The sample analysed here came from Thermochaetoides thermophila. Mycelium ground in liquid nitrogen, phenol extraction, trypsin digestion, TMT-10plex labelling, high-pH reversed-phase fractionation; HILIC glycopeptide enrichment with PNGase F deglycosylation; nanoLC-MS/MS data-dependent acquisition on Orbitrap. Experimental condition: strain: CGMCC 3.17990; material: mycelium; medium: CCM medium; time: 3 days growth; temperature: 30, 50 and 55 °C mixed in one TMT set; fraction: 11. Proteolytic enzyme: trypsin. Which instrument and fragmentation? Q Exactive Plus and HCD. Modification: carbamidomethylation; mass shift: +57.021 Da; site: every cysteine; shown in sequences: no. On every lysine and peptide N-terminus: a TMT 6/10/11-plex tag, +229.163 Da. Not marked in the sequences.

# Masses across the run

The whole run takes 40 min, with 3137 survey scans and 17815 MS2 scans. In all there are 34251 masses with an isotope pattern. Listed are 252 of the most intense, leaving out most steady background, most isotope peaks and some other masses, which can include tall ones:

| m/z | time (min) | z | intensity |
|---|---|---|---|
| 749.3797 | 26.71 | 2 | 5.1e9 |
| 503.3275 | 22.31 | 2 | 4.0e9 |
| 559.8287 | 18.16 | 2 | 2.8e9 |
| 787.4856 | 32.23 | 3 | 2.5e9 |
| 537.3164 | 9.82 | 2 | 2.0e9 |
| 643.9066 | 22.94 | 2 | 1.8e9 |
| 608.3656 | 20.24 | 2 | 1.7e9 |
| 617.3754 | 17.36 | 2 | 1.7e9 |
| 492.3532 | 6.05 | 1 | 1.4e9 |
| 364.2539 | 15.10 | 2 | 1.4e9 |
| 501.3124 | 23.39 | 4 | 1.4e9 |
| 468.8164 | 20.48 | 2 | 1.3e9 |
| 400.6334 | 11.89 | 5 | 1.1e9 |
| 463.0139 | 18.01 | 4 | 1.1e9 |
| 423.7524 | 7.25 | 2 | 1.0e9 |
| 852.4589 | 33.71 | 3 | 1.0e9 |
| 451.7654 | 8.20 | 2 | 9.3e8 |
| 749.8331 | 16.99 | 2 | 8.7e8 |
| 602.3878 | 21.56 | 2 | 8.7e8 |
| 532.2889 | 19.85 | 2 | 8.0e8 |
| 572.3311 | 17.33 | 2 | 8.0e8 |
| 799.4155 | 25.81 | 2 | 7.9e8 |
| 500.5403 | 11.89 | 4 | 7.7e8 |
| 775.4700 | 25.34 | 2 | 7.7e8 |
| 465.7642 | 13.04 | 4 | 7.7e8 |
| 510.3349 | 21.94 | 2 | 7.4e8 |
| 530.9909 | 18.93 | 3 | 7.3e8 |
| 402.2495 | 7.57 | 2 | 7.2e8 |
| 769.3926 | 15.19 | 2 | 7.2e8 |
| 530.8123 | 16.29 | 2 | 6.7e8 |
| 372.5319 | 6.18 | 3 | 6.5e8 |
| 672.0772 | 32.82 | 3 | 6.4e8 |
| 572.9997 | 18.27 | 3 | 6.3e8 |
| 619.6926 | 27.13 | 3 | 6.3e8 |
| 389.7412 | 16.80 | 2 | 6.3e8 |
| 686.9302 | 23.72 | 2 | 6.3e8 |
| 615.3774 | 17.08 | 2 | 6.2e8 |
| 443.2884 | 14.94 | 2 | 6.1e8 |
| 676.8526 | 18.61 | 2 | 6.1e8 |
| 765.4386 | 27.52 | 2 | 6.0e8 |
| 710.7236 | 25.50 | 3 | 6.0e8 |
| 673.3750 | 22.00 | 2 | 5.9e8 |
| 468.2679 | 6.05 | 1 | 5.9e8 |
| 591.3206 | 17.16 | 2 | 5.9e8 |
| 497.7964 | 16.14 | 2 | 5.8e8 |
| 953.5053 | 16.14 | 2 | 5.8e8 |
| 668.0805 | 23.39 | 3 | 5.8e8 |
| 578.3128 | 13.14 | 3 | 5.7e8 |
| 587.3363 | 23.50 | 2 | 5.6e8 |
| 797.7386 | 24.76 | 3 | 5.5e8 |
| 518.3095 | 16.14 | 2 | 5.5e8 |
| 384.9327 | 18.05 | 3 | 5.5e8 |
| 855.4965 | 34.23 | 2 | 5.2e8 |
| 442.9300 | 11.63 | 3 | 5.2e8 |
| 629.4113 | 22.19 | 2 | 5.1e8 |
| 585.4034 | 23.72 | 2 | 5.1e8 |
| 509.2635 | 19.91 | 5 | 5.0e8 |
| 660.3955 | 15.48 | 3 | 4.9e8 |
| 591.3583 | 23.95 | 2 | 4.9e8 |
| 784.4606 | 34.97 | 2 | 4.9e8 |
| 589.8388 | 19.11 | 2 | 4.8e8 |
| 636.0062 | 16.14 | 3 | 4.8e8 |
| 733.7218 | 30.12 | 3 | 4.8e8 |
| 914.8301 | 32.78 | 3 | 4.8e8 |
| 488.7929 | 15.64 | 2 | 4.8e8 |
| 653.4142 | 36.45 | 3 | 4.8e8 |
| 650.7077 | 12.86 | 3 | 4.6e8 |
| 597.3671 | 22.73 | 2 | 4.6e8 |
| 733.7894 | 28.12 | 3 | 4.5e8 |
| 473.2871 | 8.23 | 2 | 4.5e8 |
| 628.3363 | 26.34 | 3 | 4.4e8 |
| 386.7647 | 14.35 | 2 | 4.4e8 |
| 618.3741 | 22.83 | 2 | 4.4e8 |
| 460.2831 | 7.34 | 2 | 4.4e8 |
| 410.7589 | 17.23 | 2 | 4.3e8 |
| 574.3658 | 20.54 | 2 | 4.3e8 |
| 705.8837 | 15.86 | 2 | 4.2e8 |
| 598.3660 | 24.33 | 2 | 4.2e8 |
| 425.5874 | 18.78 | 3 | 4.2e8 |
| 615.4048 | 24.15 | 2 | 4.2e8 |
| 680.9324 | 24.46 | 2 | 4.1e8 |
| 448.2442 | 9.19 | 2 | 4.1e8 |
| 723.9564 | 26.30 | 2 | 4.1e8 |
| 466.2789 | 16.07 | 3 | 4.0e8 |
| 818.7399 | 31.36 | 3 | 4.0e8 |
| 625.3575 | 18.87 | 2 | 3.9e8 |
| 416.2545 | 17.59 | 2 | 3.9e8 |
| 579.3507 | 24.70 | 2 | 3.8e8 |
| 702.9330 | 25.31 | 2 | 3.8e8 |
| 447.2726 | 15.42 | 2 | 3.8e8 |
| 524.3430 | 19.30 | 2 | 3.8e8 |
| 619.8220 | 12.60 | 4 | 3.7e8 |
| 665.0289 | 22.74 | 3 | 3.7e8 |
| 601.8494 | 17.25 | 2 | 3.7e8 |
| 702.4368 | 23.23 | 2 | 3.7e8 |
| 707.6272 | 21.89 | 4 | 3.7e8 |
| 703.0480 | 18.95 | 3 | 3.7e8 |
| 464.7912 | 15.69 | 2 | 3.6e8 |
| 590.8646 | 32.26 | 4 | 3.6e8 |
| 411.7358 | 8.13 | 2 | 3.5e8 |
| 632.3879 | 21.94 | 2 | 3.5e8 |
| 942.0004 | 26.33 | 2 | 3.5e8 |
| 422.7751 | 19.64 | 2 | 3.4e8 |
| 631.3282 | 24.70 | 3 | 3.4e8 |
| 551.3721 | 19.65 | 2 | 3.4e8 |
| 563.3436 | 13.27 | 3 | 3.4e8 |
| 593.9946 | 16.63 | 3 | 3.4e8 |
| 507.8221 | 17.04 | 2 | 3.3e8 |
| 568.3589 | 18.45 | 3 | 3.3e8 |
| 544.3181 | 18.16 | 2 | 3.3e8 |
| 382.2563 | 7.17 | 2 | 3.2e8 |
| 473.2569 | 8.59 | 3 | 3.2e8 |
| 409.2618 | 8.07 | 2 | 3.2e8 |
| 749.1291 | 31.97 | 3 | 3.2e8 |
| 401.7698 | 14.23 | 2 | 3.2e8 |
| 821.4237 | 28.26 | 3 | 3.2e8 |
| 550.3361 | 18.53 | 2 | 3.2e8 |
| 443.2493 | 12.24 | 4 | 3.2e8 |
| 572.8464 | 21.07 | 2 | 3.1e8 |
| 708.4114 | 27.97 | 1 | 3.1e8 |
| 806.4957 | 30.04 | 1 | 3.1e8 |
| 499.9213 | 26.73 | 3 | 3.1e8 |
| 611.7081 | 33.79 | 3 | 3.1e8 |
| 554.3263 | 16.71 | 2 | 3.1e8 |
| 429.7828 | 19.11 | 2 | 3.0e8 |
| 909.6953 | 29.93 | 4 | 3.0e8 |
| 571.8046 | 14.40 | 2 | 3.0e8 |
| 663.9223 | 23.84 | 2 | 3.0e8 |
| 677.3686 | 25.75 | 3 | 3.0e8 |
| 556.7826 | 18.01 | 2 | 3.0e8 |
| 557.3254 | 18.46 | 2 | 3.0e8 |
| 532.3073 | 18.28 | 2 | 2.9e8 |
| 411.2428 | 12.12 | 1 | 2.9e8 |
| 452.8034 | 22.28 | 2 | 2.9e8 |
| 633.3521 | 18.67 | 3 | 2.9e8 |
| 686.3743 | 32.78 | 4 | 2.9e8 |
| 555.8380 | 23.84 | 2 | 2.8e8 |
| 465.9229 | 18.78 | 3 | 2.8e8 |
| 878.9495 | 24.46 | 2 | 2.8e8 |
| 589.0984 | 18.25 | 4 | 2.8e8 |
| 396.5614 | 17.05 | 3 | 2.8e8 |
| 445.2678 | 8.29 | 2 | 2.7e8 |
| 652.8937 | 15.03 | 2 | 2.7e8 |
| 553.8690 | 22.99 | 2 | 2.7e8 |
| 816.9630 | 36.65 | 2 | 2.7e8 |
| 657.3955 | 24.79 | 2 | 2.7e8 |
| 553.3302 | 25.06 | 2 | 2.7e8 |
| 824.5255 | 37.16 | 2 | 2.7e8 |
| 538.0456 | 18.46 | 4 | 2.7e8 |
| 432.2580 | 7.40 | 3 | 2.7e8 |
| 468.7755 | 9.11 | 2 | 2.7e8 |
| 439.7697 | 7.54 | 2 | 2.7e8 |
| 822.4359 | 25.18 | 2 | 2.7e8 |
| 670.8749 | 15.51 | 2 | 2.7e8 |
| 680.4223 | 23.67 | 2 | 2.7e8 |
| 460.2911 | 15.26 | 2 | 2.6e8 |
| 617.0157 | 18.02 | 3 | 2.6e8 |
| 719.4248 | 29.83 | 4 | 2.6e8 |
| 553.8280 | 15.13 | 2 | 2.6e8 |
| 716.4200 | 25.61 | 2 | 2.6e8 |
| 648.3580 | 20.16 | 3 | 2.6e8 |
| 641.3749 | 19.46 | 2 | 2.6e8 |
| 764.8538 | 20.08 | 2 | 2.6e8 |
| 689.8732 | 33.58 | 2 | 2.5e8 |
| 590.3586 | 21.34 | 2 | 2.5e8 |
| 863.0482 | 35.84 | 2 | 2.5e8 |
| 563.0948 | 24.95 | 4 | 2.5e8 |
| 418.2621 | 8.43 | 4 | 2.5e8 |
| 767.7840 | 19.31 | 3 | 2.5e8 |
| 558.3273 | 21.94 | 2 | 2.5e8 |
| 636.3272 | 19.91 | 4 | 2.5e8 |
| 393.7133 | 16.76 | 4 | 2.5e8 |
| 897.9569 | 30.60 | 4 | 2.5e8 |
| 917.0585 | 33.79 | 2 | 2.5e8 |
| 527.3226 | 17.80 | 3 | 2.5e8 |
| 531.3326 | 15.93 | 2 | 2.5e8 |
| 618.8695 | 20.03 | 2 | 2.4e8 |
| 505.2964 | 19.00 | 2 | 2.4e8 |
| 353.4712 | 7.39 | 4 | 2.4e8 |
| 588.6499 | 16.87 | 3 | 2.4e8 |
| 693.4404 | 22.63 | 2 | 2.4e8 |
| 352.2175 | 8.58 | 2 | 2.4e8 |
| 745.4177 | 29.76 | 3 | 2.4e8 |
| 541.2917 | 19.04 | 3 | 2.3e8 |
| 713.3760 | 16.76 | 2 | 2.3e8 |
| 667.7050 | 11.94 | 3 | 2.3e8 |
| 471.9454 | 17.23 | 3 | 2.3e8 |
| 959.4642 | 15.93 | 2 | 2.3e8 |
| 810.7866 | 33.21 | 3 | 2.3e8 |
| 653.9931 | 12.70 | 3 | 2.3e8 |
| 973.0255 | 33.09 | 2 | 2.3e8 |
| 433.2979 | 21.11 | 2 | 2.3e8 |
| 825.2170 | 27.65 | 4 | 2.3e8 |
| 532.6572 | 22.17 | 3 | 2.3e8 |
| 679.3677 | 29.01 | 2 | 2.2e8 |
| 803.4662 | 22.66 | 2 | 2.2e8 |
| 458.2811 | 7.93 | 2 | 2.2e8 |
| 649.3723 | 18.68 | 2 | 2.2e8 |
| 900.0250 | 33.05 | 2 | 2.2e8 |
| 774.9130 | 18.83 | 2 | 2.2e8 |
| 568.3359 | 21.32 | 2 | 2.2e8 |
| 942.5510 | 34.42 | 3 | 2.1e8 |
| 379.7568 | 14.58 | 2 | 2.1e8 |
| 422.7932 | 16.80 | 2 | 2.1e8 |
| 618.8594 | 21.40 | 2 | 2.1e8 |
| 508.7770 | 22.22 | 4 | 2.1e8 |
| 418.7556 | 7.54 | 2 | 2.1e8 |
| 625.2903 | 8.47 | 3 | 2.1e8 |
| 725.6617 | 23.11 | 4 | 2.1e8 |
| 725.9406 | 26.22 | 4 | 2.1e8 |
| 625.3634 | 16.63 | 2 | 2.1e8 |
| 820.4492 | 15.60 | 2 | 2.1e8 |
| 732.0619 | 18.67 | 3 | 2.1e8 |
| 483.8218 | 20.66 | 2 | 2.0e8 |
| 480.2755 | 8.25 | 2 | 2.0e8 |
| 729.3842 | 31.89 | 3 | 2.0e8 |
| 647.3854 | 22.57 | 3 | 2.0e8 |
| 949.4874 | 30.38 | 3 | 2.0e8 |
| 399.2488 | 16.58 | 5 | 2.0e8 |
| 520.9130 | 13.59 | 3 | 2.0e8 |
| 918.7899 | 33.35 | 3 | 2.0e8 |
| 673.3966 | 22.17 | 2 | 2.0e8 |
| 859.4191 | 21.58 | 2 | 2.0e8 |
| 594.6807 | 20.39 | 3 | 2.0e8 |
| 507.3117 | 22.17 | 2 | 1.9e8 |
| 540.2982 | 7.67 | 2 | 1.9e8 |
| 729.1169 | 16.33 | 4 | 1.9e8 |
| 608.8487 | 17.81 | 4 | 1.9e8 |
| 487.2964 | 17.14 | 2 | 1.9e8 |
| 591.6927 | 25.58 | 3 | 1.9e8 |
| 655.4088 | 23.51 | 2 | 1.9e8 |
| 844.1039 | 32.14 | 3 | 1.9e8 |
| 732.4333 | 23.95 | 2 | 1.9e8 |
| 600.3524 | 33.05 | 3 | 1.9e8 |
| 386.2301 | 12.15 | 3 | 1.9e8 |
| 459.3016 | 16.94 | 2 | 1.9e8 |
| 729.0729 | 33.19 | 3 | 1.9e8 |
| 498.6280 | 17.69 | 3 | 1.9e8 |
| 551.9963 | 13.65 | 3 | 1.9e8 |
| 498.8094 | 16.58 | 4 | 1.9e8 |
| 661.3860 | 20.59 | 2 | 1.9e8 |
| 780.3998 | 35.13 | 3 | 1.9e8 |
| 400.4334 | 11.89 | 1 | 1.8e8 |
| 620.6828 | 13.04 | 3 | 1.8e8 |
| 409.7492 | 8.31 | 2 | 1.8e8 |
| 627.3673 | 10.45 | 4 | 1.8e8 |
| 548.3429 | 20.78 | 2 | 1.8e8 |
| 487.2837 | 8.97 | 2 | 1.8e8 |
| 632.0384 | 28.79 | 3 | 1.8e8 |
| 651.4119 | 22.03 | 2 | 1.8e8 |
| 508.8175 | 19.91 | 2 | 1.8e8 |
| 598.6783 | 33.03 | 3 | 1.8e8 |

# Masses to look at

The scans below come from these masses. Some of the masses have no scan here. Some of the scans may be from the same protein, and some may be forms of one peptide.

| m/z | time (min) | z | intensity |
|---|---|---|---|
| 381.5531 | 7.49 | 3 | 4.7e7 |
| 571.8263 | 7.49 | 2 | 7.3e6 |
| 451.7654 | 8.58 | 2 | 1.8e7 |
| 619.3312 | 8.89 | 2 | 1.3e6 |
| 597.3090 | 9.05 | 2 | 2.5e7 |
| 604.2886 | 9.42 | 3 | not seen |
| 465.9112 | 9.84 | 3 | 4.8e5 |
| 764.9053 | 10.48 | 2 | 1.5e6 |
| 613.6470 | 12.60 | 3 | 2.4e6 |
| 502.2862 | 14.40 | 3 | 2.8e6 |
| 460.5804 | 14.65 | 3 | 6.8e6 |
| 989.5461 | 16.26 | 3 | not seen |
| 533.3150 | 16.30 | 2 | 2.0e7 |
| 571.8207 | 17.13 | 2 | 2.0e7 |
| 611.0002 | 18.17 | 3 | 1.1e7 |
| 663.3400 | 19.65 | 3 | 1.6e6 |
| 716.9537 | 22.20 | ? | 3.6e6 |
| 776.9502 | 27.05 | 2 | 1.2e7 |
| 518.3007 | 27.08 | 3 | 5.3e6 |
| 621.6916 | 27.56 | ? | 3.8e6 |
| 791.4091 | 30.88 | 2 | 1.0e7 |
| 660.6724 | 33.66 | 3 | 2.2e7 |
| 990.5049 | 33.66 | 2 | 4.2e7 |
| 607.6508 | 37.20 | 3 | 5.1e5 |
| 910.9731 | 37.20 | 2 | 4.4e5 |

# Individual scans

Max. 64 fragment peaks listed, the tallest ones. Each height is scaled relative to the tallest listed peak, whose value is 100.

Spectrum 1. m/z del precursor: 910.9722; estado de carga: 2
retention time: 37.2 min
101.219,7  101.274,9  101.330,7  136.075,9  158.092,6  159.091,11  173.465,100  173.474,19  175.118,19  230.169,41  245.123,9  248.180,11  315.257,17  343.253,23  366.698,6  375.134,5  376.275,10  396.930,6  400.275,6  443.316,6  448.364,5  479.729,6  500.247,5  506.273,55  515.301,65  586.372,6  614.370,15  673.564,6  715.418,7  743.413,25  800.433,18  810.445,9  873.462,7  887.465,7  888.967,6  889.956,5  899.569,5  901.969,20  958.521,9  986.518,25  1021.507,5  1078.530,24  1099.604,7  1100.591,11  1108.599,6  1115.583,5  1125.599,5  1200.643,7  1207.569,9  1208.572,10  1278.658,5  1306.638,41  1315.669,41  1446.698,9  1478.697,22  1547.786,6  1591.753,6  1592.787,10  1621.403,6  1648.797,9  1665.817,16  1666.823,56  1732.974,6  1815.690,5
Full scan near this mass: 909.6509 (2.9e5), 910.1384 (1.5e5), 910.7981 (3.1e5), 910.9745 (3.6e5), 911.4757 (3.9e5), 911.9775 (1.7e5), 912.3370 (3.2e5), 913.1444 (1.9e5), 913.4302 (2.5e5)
Peptide: IGDVEGWLTDMLSR [99%]
Marked peaks:
mz,ion
515.30,b3
506.27,y4
1306.64,y11
1315.67,b10
230.17,cleaved tag
743.41,b5
986.52,b7
1078.53,y9
343.25,b1
1478.70,y13
901.97,parent-H2O++
175.12,y1
800.43,b6
315.26,a1
614.37,b4
159.09,immonium W
1208.57,y10 iso1
958.52,a7
1446.70,b11
1207.57,y10
245.12,y2-NH3
715.42,a5
1099.60,b8
1200.64,b9
158.09,y1-NH3
586.37,a4
400.28,b2
1021.51,y8

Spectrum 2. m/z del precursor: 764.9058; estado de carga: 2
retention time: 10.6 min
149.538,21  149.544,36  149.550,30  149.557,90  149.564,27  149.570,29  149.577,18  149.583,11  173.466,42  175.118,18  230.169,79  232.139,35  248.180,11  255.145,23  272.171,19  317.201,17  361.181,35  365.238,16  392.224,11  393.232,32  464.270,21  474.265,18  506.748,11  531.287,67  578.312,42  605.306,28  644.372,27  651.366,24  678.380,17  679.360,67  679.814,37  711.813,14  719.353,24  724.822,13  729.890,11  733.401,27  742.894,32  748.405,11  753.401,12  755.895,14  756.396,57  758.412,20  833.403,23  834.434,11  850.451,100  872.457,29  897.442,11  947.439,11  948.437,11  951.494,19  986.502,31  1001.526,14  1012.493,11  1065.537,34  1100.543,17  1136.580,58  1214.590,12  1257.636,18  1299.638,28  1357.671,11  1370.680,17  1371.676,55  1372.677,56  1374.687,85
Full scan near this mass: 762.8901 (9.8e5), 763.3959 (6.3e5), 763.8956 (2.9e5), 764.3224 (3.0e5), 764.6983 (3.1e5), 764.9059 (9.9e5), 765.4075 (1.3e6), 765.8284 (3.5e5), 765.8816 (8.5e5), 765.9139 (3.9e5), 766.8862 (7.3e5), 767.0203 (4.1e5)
Peptide: YANTPGPAQQPR [99%]
Marked peaks:
mz,ion
850.45,y8
230.17,cleaved tag
679.36,b4
1136.58,y11
756.40,parent-NH3++
578.31,b3
1065.54,y10
393.23,b1
651.37,a4
255.15,y2-NH3
464.27,b2
758.41,b5-H2O
272.17,y2
951.49,y9
1257.64,b10
175.12,y1
365.24,a1
1001.53,b8
755.90,parent-H2O++
753.40,y7

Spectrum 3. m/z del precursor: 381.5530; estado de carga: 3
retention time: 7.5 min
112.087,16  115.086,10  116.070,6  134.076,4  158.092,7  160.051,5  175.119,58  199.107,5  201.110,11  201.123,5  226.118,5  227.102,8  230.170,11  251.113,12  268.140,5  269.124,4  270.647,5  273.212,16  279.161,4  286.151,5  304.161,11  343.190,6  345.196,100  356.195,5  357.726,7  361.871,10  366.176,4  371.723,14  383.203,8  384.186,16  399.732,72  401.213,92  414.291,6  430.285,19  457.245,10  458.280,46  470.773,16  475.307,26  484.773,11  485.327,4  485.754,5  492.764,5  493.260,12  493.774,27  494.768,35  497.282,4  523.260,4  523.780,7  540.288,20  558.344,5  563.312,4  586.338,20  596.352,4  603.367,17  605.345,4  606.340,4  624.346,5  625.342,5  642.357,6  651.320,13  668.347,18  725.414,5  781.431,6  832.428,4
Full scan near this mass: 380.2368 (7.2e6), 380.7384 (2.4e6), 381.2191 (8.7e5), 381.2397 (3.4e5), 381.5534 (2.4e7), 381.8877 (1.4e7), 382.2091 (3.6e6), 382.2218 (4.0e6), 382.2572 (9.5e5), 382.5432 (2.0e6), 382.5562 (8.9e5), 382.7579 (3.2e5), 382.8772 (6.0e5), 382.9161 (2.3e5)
Peptide: DLQRPER [99%]
Marked peaks:
mz,ion
345.20,b1
401.21,y3
399.73,y6++
175.12,y1
458.28,b2
586.34,b3
540.29,y4-NH3
430.29,a2
668.35,y5-NH3
112.09,immonium R-NH3
384.19,y3-NH3
371.72,b4++
201.11,y3++
484.77,b6++
304.16,y2
230.17,cleaved tag
227.10,int PE
383.20,y3-H2O
158.09,y1-NH3
781.43,y6-NH3
343.19,y5++
725.41,b4-NH3
270.65,y4-NH3++
199.11,int PE-CO
558.34,a3
286.15,y2-H2O
279.16,y4++

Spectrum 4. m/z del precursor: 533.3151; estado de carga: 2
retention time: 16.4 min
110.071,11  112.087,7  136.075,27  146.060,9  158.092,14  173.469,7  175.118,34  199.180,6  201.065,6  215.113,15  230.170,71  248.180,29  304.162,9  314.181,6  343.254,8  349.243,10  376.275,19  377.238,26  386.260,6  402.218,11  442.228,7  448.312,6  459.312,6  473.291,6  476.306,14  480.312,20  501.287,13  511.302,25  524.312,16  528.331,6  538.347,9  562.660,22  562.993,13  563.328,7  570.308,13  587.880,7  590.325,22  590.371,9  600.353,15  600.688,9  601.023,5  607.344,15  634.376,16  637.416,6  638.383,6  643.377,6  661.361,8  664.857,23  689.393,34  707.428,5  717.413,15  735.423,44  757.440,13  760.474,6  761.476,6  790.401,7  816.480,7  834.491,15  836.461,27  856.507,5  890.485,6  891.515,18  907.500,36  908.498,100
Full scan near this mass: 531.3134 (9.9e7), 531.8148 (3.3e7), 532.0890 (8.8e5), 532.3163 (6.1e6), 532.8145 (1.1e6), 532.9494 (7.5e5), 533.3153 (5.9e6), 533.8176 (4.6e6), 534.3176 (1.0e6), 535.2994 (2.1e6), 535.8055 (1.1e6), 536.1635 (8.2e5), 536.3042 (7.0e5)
Peptide: FVGTTVGR [99%]
Marked peaks:
mz,ion
230.17,cleaved tag
735.42,b5
175.12,y1
689.39,y7
377.24,b1
590.33,y6
891.52,b7
524.31,parent-H2O++
634.38,b4
215.11,y2-NH3
717.41,b5-H2O
834.49,b6
476.31,b2
158.09,y1-NH3
349.24,a1
816.48,b6-H2O
112.09,immonium R-NH3
314.18,y3-NH3
448.31,a2
707.43,a5

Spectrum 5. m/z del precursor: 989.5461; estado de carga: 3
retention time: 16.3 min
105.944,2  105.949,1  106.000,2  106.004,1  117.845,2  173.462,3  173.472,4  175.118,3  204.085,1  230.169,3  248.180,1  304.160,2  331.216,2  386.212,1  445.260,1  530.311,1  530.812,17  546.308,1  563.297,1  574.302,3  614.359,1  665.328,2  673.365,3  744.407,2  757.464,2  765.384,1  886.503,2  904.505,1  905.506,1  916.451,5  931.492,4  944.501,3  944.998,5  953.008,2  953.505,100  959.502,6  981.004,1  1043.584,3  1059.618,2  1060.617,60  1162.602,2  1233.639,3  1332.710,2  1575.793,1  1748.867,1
Peptide: none found

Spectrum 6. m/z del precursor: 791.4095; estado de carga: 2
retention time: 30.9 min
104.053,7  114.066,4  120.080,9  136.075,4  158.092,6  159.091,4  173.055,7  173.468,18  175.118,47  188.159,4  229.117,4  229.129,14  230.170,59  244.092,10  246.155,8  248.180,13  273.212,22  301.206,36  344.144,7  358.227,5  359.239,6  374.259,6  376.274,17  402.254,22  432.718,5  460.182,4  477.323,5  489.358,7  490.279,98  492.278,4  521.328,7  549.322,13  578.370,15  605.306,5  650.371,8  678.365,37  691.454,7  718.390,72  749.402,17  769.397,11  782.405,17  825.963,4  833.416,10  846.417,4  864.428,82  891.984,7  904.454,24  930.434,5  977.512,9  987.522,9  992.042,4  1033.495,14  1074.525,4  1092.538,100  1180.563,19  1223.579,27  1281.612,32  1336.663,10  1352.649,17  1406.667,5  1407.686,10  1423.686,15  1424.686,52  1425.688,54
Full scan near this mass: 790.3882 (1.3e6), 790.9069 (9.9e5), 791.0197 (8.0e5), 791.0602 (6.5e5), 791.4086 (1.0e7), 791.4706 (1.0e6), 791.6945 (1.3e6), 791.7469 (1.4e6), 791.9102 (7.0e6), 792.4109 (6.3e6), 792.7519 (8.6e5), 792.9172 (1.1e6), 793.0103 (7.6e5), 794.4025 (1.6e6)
Peptide: ATFEADLDMIAR [99%]
Marked peaks:
mz,ion
1092.54,b8
490.28,y4
864.43,b6
718.39,y6
230.17,cleaved tag
175.12,y1
678.37,b4
301.21,b1
1281.61,y11
1223.58,b9
904.45,y8
402.25,b2
273.21,a1
1180.56,y10
782.41,parent-H2O++
749.40,b5
1033.50,y9
229.13,y2-NH3
549.32,b3
833.42,y7
1336.66,b10
977.51,b7
120.08,immonium F
246.16,y2
650.37,a4
104.05,immonium M
521.33,a3
344.14,int DLD
374.26,a2
158.09,y1-NH3
359.24,y3
605.31,y5
1074.53,b8-H2O
229.12,int DL
846.42,b6-H2O

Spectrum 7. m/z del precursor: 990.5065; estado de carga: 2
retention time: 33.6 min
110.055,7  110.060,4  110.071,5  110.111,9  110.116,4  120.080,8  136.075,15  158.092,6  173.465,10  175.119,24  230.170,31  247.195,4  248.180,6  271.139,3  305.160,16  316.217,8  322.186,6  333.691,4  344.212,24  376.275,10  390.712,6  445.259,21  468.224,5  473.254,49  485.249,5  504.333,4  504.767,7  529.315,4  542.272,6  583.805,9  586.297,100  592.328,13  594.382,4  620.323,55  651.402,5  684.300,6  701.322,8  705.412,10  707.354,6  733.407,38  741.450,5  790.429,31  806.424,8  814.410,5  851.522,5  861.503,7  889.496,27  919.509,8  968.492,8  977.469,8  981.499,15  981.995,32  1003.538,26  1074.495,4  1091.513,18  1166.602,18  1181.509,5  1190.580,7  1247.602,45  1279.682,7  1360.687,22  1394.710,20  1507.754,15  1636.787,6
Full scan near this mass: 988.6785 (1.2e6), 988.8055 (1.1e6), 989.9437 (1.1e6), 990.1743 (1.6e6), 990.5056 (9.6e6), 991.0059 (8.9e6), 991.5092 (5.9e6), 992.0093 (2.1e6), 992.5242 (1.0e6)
Peptide: NEFIGVNYIDTYFR [99%]
Marked peaks:
mz,ion
586.30,y4
620.32,b3
473.25,b2
1247.60,y10
733.41,b4
982.00,parent-NH3++
790.43,b5
230.17,cleaved tag
889.50,b6
1003.54,b7
175.12,y1
344.21,b1
1360.69,y11
445.26,a2
1394.71,b10
1166.60,b8
1091.51,y8
305.16,y2-NH3
136.08,immonium Y
1507.75,y12
981.50,parent-H2O++
592.33,a3
705.41,a4
120.08,immonium F
316.22,a1
701.32,y5
977.47,y7
861.50,a6
1279.68,b9
1190.58,y9
322.19,y2
1636.79,y13
684.30,y5-NH3
158.09,y1-NH3
814.41,y6
485.25,y3
468.22,y3-NH3
1074.50,y8-NH3
271.14,int GVN

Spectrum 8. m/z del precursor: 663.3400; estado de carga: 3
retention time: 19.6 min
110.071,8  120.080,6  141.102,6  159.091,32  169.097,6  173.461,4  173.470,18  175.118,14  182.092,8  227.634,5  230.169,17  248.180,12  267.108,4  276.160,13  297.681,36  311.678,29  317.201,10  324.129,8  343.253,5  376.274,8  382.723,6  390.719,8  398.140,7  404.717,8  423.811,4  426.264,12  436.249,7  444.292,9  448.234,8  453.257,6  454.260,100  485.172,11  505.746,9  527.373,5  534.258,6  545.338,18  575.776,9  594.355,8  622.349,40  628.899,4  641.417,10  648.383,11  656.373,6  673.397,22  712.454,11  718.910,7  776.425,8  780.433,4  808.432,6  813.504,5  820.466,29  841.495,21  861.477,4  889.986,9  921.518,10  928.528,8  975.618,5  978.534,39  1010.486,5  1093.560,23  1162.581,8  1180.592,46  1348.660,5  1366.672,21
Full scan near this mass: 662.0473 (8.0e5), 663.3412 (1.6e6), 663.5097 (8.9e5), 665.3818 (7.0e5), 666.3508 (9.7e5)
Peptide: SHPAWSDGTFQTGVIR [99%]
Marked peaks:
mz,ion
454.26,b2
1180.59,y11
622.35,b4
978.53,y9
159.09,immonium W
311.68,b4++
820.47,y7
1093.56,y10
673.40,y6
1366.67,y12
545.34,y5
230.17,cleaved tag
175.12,y1
276.16,b3++
426.26,a2
921.52,y8
317.20,b1
575.78,b9-H2O++
444.29,y4
505.75,b7++
594.36,a4
404.72,b5++
110.07,immonium H
1162.58,y11-H2O
448.23,b6++
436.25,b2-H2O
120.08,immonium F
808.43,b5
534.26,b8++
169.10,int PA
656.37,y6-NH3
141.10,int PA-CO
1348.66,y12-H2O
227.63,b2++
1010.49,b7
780.43,a5

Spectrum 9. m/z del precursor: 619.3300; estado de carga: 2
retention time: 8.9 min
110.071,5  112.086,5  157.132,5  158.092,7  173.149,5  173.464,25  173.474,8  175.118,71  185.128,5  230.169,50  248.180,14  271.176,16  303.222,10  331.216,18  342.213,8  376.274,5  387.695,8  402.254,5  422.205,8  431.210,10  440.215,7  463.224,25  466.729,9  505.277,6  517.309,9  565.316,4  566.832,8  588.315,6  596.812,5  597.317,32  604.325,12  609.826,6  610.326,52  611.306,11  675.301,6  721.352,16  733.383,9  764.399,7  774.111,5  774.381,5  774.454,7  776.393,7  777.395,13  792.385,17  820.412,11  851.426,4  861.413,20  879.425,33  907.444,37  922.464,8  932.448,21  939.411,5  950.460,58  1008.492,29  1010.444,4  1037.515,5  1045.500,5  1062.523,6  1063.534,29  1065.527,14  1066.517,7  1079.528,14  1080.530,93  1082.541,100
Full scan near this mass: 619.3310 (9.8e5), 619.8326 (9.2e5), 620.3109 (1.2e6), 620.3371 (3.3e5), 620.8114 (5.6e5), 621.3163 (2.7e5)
Peptide: TSSDTASAIR [98%]
Marked peaks:
mz,ion
175.12,y1
950.46,b8
610.33,parent-H2O++
230.17,cleaved tag
907.44,y9
879.43,b7
1063.53,b9
932.45,b8-H2O
861.41,b7-H2O
331.22,b1
792.39,b6
271.18,y2-NH3
721.35,b5
820.41,y8
303.22,a1
517.31,y5
733.38,y7
342.21,y3-NH3
922.46,a8
158.09,y1-NH3
764.40,a6
505.28,b3
185.13,int AI
774.38,b6-H2O
112.09,immonium R-NH3
157.13,int AI-CO
851.43,a7

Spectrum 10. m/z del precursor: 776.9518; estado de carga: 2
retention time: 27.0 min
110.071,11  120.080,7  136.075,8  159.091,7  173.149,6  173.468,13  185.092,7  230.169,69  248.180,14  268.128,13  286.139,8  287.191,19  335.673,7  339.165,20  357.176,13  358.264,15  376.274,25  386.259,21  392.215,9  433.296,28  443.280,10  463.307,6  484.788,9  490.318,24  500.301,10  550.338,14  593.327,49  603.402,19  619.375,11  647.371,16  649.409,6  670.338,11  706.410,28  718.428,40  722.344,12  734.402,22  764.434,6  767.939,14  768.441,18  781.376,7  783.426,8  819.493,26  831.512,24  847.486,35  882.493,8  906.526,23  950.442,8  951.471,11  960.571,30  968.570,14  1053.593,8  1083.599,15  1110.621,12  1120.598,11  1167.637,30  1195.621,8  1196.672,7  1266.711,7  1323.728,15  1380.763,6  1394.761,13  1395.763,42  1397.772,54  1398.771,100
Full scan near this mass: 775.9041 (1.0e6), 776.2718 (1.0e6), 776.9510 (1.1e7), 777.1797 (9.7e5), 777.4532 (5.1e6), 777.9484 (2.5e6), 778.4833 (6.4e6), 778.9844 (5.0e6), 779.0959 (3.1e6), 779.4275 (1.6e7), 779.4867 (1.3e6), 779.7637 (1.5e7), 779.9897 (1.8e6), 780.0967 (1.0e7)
Peptide: GVGGFSLICGK [99%]
Marked peaks:
mz,ion
230.17,cleaved tag
593.33,y3
847.49,b7
960.57,b8
1167.64,y9
706.41,y4
433.30,y2
819.49,y5
376.27,y1
906.53,y6
734.40,b6
386.26,b2
287.19,b1
768.44,parent-NH3++
647.37,b5
358.26,a2
767.94,parent-H2O++
1110.62,y8
619.38,a5
1120.60,b9
443.28,b3
500.30,b4
1053.59,y7
1266.71,y10
120.08,immonium F

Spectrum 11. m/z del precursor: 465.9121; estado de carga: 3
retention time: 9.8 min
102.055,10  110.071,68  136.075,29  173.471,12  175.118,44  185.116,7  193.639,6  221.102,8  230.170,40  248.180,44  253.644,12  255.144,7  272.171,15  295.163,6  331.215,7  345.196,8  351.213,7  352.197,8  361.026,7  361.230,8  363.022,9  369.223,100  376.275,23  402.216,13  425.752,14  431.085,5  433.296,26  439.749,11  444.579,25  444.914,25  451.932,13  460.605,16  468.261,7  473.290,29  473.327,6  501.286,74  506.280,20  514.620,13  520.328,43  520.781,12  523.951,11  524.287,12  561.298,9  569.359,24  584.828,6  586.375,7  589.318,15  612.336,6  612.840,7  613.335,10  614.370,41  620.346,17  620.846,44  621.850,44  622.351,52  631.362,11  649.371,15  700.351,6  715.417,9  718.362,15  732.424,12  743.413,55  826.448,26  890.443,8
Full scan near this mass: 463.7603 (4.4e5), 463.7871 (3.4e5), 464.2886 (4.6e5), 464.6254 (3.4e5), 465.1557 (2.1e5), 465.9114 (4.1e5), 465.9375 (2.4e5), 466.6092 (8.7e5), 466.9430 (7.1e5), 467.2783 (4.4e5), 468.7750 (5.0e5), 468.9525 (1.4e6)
Peptide: DGVIEM(+15.99)HPPR [99%]
Marked peaks:
mz,ion
369.22,y3
501.29,b3
110.07,immonium H
743.41,b5
175.12,y1
614.37,b4
230.17,cleaved tag
473.29,a3
826.45,b6-CH4SO
444.91,parent-CH4SO+++ iso1
444.58,parent-CH4SO+++
506.28,y4
272.17,y2
718.36,y6-CH4SO
589.32,y5-CH4SO
402.22,b2
253.64,y4++
102.06,immonium E
715.42,a5
352.20,y3-NH3
890.44,b6
345.20,b1
255.14,y2-NH3
586.38,a4
351.21,y3-H2O
185.12,y3++

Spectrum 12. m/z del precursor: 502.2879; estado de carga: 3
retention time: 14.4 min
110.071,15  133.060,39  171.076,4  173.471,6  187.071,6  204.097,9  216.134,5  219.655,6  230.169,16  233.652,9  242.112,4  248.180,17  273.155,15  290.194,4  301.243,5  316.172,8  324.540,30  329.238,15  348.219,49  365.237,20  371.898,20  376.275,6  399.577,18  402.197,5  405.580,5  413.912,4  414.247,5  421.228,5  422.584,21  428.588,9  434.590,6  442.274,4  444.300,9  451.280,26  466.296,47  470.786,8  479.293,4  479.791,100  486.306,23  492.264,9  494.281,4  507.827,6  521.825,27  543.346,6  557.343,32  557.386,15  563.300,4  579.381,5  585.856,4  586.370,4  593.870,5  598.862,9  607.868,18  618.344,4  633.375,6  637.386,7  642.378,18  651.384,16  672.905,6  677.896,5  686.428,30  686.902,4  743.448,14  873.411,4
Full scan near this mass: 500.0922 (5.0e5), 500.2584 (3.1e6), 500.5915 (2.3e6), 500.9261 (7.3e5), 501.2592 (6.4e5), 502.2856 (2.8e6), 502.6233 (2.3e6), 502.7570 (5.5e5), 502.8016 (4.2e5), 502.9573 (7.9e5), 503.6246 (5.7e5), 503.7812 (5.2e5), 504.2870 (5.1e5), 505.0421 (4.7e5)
Peptide: unidentified

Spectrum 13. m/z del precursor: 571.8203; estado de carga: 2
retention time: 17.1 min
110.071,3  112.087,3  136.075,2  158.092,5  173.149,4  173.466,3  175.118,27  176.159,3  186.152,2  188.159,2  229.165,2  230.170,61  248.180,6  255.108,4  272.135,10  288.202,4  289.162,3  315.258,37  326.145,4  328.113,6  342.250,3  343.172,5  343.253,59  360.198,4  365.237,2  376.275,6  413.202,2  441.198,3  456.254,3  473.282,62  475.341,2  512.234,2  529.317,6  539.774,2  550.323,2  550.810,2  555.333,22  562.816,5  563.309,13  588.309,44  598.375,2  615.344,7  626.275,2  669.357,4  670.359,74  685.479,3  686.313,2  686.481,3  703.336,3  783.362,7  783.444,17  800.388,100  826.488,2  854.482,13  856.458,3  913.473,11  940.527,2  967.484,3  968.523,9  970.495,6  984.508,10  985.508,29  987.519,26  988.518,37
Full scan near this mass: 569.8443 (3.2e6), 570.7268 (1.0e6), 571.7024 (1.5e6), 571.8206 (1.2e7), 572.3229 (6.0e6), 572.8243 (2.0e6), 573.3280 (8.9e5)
Peptide: LPDDIANR [99%]
Marked peaks:
mz,ion
800.39,y7
670.36,b4
473.28,y4
230.17,cleaved tag
343.25,b1
588.31,y5
315.26,a1
175.12,y1
555.33,b3
783.44,b5
854.48,b6
563.31,parent-NH3++
272.14,y2-NH3
968.52,b7
783.36,y7-NH3
328.11,int PDD
562.82,parent-H2O++
158.09,y1-NH3
343.17,y3-NH3
360.20,y3
703.34,y6
441.20,int PDDI
112.09,immonium R-NH3
289.16,y2
456.25,y4-NH3
512.23,int PDDIA
686.31,y6-NH3
826.49,a6
626.28,int PDDIAN
940.53,a7

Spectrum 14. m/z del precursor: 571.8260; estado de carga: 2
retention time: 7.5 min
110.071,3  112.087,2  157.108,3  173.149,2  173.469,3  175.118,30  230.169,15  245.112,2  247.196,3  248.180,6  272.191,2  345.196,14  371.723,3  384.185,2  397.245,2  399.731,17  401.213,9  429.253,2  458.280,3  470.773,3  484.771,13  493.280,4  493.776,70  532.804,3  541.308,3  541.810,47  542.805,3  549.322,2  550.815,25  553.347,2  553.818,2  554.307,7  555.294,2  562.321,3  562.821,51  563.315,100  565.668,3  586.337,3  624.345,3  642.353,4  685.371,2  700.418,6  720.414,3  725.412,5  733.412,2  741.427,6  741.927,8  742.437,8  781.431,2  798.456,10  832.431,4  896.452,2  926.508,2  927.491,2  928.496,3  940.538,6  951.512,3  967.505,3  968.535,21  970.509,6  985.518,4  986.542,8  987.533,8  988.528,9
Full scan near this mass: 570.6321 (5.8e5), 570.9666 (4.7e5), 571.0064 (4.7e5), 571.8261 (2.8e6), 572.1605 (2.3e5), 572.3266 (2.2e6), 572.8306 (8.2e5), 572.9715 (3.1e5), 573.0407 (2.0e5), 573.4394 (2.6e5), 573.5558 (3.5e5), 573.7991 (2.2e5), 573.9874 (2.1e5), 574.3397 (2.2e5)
Same neutral mass as scan 3, in a different charge state and at about the same time. Shared peaks include scan 3's b1, b2, b3, b4++, b6++, y1, y3 and y6++.
Peptide: DLQRPER [90%]
Marked peaks:
mz,ion
563.32,parent-NH3++
562.82,parent-H2O++
175.12,y1
968.54,b6
399.73,y6++
230.17,cleaved tag
345.20,b1
484.77,b6++
798.46,y6
401.21,y3
742.44,b4
940.54,a6
725.41,b4-NH3
157.11,y1-H2O
586.34,b3
951.51,b6-NH3
371.72,b4++
458.28,b2
384.19,y3-NH3
112.09,immonium R-NH3
781.43,y6-NH3
685.37,y5

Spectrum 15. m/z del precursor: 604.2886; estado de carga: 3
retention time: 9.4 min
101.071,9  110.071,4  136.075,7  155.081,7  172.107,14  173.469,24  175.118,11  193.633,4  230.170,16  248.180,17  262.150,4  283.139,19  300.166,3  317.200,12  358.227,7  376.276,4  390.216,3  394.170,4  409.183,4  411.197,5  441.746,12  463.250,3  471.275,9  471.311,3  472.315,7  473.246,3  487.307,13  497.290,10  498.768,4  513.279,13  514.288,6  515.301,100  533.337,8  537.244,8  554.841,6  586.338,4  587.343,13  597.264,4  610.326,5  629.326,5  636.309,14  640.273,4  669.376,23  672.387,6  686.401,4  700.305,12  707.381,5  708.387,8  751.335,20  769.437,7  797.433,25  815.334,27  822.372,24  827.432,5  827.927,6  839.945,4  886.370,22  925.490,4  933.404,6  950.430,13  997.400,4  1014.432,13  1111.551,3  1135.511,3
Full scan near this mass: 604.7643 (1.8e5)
Peptide: SPTPGQQADYQM(+15.99)SR [99%]
Marked peaks:
mz,ion
515.30,b3
815.33,y6
797.43,b6
822.37,y7-CH4SO
669.38,b5
886.37,y7
751.34,y6-CH4SO
283.14,int PGQ
230.17,cleaved tag
636.31,y5-CH4SO
950.43,y8-CH4SO
487.31,a3
1014.43,y8
700.31,y5
317.20,b1
175.12,y1
497.29,b3-H2O
101.07,immonium Q
537.24,y4
155.08,int PG
769.44,a6
136.08,immonium Y
411.20,int PGQQ
409.18,y3
262.15,y2
640.27,y11-NH3++
597.26,int PGQQAD
925.49,b7
997.40,y8-NH3
473.25,y4-CH4SO
1111.55,b9
1135.51,y10-CH4SO

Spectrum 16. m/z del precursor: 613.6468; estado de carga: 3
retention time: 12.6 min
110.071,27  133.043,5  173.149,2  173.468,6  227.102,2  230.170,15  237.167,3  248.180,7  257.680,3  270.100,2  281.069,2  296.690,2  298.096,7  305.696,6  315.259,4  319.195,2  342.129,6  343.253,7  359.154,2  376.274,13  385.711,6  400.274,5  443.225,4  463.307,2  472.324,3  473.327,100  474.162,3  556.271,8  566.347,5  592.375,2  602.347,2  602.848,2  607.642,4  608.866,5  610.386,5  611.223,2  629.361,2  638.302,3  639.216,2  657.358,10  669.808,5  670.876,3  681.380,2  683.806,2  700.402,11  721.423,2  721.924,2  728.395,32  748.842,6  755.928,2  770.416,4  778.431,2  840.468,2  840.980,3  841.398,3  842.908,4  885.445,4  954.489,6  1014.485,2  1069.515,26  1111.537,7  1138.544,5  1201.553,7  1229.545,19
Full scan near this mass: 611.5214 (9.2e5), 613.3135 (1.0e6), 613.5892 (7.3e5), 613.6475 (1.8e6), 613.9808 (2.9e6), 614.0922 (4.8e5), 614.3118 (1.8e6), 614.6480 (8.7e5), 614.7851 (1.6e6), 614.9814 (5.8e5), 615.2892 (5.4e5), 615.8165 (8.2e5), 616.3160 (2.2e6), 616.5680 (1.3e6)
Peptide: IGPCAPEDCHPK [99%]
Marked peaks:
mz,ion
473.33,y2
728.40,b5
110.07,immonium H
1069.52,b8
1229.55,b9
230.17,cleaved tag
376.27,y1
700.40,a5
657.36,b4
556.27,y7++
1111.54,y7
1201.55,a9
298.10,int CH
343.25,b1
305.70,y3++
342.13,int PED
748.84,y11++
954.49,b7
385.71,y4++
400.27,b2
610.39,y3
133.04,immonium C(cam)
885.45,y5
443.23,y5++
315.26,a1
607.64,parent-H2O+++
770.42,y4
237.17,y2++
270.10,int CH-CO
683.81,b10++
227.10,int PE
1014.49,y6
629.36,a4
639.22,int PEDCH
592.38,y3-H2O

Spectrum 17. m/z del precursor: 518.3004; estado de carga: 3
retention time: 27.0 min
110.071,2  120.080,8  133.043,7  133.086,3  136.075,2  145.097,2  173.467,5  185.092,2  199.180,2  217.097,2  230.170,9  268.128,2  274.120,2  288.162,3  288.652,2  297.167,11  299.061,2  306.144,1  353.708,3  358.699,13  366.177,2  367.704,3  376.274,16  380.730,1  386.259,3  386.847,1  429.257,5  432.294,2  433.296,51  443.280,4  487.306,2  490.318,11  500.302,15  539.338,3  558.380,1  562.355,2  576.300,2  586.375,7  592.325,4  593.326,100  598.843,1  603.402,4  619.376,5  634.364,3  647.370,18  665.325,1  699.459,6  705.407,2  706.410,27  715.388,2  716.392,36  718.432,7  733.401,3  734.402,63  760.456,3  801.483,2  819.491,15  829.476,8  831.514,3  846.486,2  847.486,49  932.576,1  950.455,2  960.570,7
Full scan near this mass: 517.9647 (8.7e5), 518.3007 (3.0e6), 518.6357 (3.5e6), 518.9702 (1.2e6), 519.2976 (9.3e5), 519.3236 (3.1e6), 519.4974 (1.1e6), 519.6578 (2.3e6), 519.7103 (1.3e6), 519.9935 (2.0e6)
The same neutral mass as scan 10, in a different charge state and at about the same time. Recurring here: that scan's b6, b7, b8, y1, y2, y3, y4 and y5.
Peptide: GVGGFSLICGK [99%]
Marked peaks:
mz,ion
593.33,y3
734.40,b6
433.30,y2
847.49,b7
716.39,b6-H2O
706.41,y4
647.37,b5
376.27,y1
819.49,y5
500.30,b4
297.17,y3++
230.17,cleaved tag
829.48,b7-H2O
120.08,immonium F
960.57,b8
133.04,immonium C(cam)
619.38,a5
443.28,b3
353.71,y4++
386.26,b2
274.12,int IC
288.65,y3-NH3++
576.30,y3-NH3
932.58,a8

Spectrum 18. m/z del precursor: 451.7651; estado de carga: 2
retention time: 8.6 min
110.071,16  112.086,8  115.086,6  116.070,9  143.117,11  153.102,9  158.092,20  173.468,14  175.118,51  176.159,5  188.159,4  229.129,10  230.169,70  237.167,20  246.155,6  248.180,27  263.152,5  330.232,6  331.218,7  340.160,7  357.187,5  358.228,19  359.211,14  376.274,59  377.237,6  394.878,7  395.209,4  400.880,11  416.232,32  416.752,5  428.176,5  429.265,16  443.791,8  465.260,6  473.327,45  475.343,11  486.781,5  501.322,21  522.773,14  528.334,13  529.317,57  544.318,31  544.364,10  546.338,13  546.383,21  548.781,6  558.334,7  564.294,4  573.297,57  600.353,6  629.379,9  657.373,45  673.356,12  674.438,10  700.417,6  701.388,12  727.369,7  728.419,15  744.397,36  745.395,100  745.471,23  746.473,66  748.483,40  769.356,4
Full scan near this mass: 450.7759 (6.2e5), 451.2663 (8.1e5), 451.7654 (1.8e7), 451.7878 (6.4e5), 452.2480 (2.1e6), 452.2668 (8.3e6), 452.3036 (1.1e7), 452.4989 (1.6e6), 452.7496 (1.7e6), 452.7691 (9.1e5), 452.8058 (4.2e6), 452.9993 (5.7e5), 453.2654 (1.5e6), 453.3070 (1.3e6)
Peptide: EGGAIAR [10%] or EGGALAR [10%]
Marked peaks (top candidate):
mz,ion
230.17,cleaved tag
175.12,y1
657.37,b5
416.23,b2
544.32,y6
158.09,y1-NH3
359.21,b1
229.13,y2-NH3
629.38,a5
112.09,immonium R-NH3
331.22,a1
246.16,y2

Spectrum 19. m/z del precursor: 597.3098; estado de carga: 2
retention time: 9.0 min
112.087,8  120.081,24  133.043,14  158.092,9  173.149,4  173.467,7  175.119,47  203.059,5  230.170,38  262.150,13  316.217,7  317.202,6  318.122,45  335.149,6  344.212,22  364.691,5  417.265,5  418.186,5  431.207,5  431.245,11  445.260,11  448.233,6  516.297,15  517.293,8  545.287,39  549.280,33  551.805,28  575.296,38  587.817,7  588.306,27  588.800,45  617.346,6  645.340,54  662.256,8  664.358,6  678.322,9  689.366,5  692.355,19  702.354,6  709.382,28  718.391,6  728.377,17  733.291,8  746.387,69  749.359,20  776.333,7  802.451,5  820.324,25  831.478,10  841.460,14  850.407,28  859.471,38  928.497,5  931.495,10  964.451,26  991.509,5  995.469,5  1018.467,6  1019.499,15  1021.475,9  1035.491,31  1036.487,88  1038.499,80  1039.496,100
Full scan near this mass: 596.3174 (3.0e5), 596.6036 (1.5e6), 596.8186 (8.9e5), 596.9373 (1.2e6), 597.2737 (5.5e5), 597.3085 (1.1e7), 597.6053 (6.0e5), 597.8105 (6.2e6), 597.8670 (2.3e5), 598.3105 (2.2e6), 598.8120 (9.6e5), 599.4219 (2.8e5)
Peptide: NTAETICR [99%]
Marked peaks:
mz,ion
746.39,b5
645.34,b4
175.12,y1
318.12,y2-NH3
588.80,parent-NH3++
230.17,cleaved tag
859.47,b6
549.28,y4
850.41,y7
588.31,parent-H2O++
344.21,b1
749.36,y6
728.38,b5-H2O
516.30,b3
1019.50,b7
841.46,b6-H2O
133.04,immonium C(cam)
445.26,b2
831.48,a6
158.09,y1-NH3
678.32,y5
112.09,immonium R-NH3
316.22,a1
335.15,y2
617.35,a4
718.39,a5
448.23,y3
417.27,a2
991.51,a7
431.21,y3-NH3

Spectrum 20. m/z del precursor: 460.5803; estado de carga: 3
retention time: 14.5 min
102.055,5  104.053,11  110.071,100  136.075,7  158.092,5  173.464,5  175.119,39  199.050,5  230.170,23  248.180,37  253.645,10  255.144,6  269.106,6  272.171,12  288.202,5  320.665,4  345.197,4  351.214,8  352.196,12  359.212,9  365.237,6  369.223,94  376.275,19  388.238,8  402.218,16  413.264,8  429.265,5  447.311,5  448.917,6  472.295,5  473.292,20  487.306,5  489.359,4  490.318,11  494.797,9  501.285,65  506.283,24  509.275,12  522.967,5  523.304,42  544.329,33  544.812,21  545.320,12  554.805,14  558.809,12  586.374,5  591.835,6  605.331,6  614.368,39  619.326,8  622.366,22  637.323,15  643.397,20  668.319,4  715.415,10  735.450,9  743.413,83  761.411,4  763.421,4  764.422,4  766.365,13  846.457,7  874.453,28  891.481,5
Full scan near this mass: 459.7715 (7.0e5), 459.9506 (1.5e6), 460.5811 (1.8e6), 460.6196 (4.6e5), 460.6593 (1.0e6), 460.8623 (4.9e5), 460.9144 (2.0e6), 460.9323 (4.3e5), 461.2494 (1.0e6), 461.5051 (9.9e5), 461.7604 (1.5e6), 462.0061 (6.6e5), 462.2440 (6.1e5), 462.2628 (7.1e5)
Compared with scan 11, this peptide measures about 16.00 Da lighter. The peaks in common include that scan's b3, b4, b5, y1, y2, y3, y4 and y4++. Shifted by that mass: scan 11's b6 to 874.45.
Peptide: DGVIEMHPPR [99%]
Marked peaks:
mz,ion
110.07,immonium H
369.22,y3
743.41,b5
501.29,b3
175.12,y1
614.37,b4
874.45,b6
506.28,y4
230.17,cleaved tag
473.29,a3
402.22,b2
637.32,y5
766.37,y6
352.20,y3-NH3
272.17,y2
104.05,immonium M
253.65,y4++
715.42,a5
351.21,y3-H2O
846.46,a6
269.11,int MH
255.14,y2-NH3
102.06,immonium E
586.37,a4
158.09,y1-NH3
345.20,b1

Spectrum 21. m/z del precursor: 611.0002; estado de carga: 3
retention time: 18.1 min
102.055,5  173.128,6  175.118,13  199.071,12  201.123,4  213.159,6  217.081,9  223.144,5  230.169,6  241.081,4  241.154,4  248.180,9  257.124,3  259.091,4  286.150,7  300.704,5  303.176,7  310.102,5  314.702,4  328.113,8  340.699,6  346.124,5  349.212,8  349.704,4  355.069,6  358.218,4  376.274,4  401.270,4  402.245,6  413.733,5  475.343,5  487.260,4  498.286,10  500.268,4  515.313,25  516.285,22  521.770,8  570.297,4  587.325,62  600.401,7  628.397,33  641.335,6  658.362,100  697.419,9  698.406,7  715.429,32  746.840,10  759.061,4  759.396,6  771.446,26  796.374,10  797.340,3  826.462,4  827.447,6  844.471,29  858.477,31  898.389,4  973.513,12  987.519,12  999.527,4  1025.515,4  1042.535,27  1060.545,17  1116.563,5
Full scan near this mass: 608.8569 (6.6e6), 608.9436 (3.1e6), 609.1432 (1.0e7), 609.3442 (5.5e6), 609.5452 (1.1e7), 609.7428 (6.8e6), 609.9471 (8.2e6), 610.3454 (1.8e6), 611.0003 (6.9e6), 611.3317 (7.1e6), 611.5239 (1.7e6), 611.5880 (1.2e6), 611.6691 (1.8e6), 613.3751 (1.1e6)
Peptide: QPGGSLSDEELRRR at M+2 [55%]
Marked peaks:
mz,ion
587.33,y9++
858.48,y6
1042.54,y8-H2O
1060.55,y8
175.12,y1
973.51,y7
521.77,y8-H2O++
600.40,y4
230.17,cleaved tag
300.70,y4++
102.06,immonium E
487.26,y7++

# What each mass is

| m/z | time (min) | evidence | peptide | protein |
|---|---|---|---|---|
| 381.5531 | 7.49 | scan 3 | DLQRPER | DUF833 domain-containing protein (G0S968) |
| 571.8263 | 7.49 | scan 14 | DLQRPER | DUF833 domain-containing protein (G0S968) |
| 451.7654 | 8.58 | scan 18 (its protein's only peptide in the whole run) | EGGAIAR (only a guess) | [histone H3]-trimethyl-L-lysine(9) demethylase (G0RZ57), if the peptide is right (rests on one peptide) |
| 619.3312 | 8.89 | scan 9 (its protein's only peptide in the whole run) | TSSDTASAIR | Uncharacterized protein (G0SCS4) (rests on one peptide) |
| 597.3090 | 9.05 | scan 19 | NTAETICR | Calcium-transporting ATPase (G0SBN4) |
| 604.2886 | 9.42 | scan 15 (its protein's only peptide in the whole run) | SPTPGQQADYQM(+15.99)SR | Amidophosphoribosyltransferase-like protein (G0SGC6) (rests on one peptide) |
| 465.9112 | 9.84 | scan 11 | DGVIEM(+15.99)HPPR | Uncharacterized protein (G0SEY5) |
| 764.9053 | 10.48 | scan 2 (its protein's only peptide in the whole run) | YANTPGPAQQPR | SANT domain-containing protein (G0S219) (rests on one peptide) |
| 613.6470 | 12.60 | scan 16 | IGPCAPEDCHPK | Calcium-transporting ATPase (G0SBN4) |
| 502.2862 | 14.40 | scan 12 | unknown | - |
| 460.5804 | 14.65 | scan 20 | DGVIEMHPPR | Uncharacterized protein (G0SEY5) |
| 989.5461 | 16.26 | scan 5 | unknown | - |
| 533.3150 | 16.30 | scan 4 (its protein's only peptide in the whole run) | FVGTTVGR | Uncharacterized protein (G0SAI6) (rests on one peptide) |
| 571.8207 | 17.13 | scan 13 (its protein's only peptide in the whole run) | LPDDIANR | uracil phosphoribosyltransferase (G0S7F9) (rests on one peptide) |
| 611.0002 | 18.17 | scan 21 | QPGGSLSDEELRRR at M+2 (uncertain) | Uncharacterized protein (G0SEY5), if the peptide is right |
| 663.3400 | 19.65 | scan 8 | SHPAWSDGTFQTGVIR | Uncharacterized protein (G0SEY5) |
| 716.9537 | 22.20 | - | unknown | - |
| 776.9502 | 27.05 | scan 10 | GVGGFSLICGK | DUF833 domain-containing protein (G0S968) |
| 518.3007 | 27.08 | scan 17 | GVGGFSLICGK | DUF833 domain-containing protein (G0S968) |
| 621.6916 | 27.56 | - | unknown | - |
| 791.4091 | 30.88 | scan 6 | ATFEADLDMIAR | Probable quinone oxidoreductase (G0S805) |
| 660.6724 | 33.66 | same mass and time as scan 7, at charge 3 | NEFIGVNYIDTYFR | Probable quinone oxidoreductase (G0S805) |
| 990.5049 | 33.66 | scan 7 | NEFIGVNYIDTYFR | Probable quinone oxidoreductase (G0S805) |
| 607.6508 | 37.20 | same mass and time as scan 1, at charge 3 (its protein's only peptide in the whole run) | IGDVEGWLTDMLSR | Monooxygenase-like protein (G0S6U0) (rests on one peptide) |
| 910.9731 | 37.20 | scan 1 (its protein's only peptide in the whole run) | IGDVEGWLTDMLSR | Monooxygenase-like protein (G0S6U0) (rests on one peptide) |

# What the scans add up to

- Scans 3, 10, 14 and 17: 2 peptides of DUF833 domain-containing protein (CTHT_0044750, G0S968, Chaetomium thermophilum). These scans cover residues 67-73 and 140-150 of its 369 residues.
- Scans 6 and 7: 2 peptides of Probable quinone oxidoreductase (CTHT_0037650, G0S805, Chaetomium thermophilum). These scans cover residues 42-55 and 236-247 of its 340 residues.
- Scans 8, 11 and 20: 2 peptides of Uncharacterized protein (CTHT_0060140, G0SEY5, Chaetomium thermophilum). These scans cover residues 167-192 of its 235 residues. Scan 21 may belong here too.
- Scans 16 and 19: 2 peptides of Calcium-transporting ATPase (CTHT_0054200, G0SBN4, Chaetomium thermophilum). These scans cover residues 448-459 and 619-626 of its 995 residues.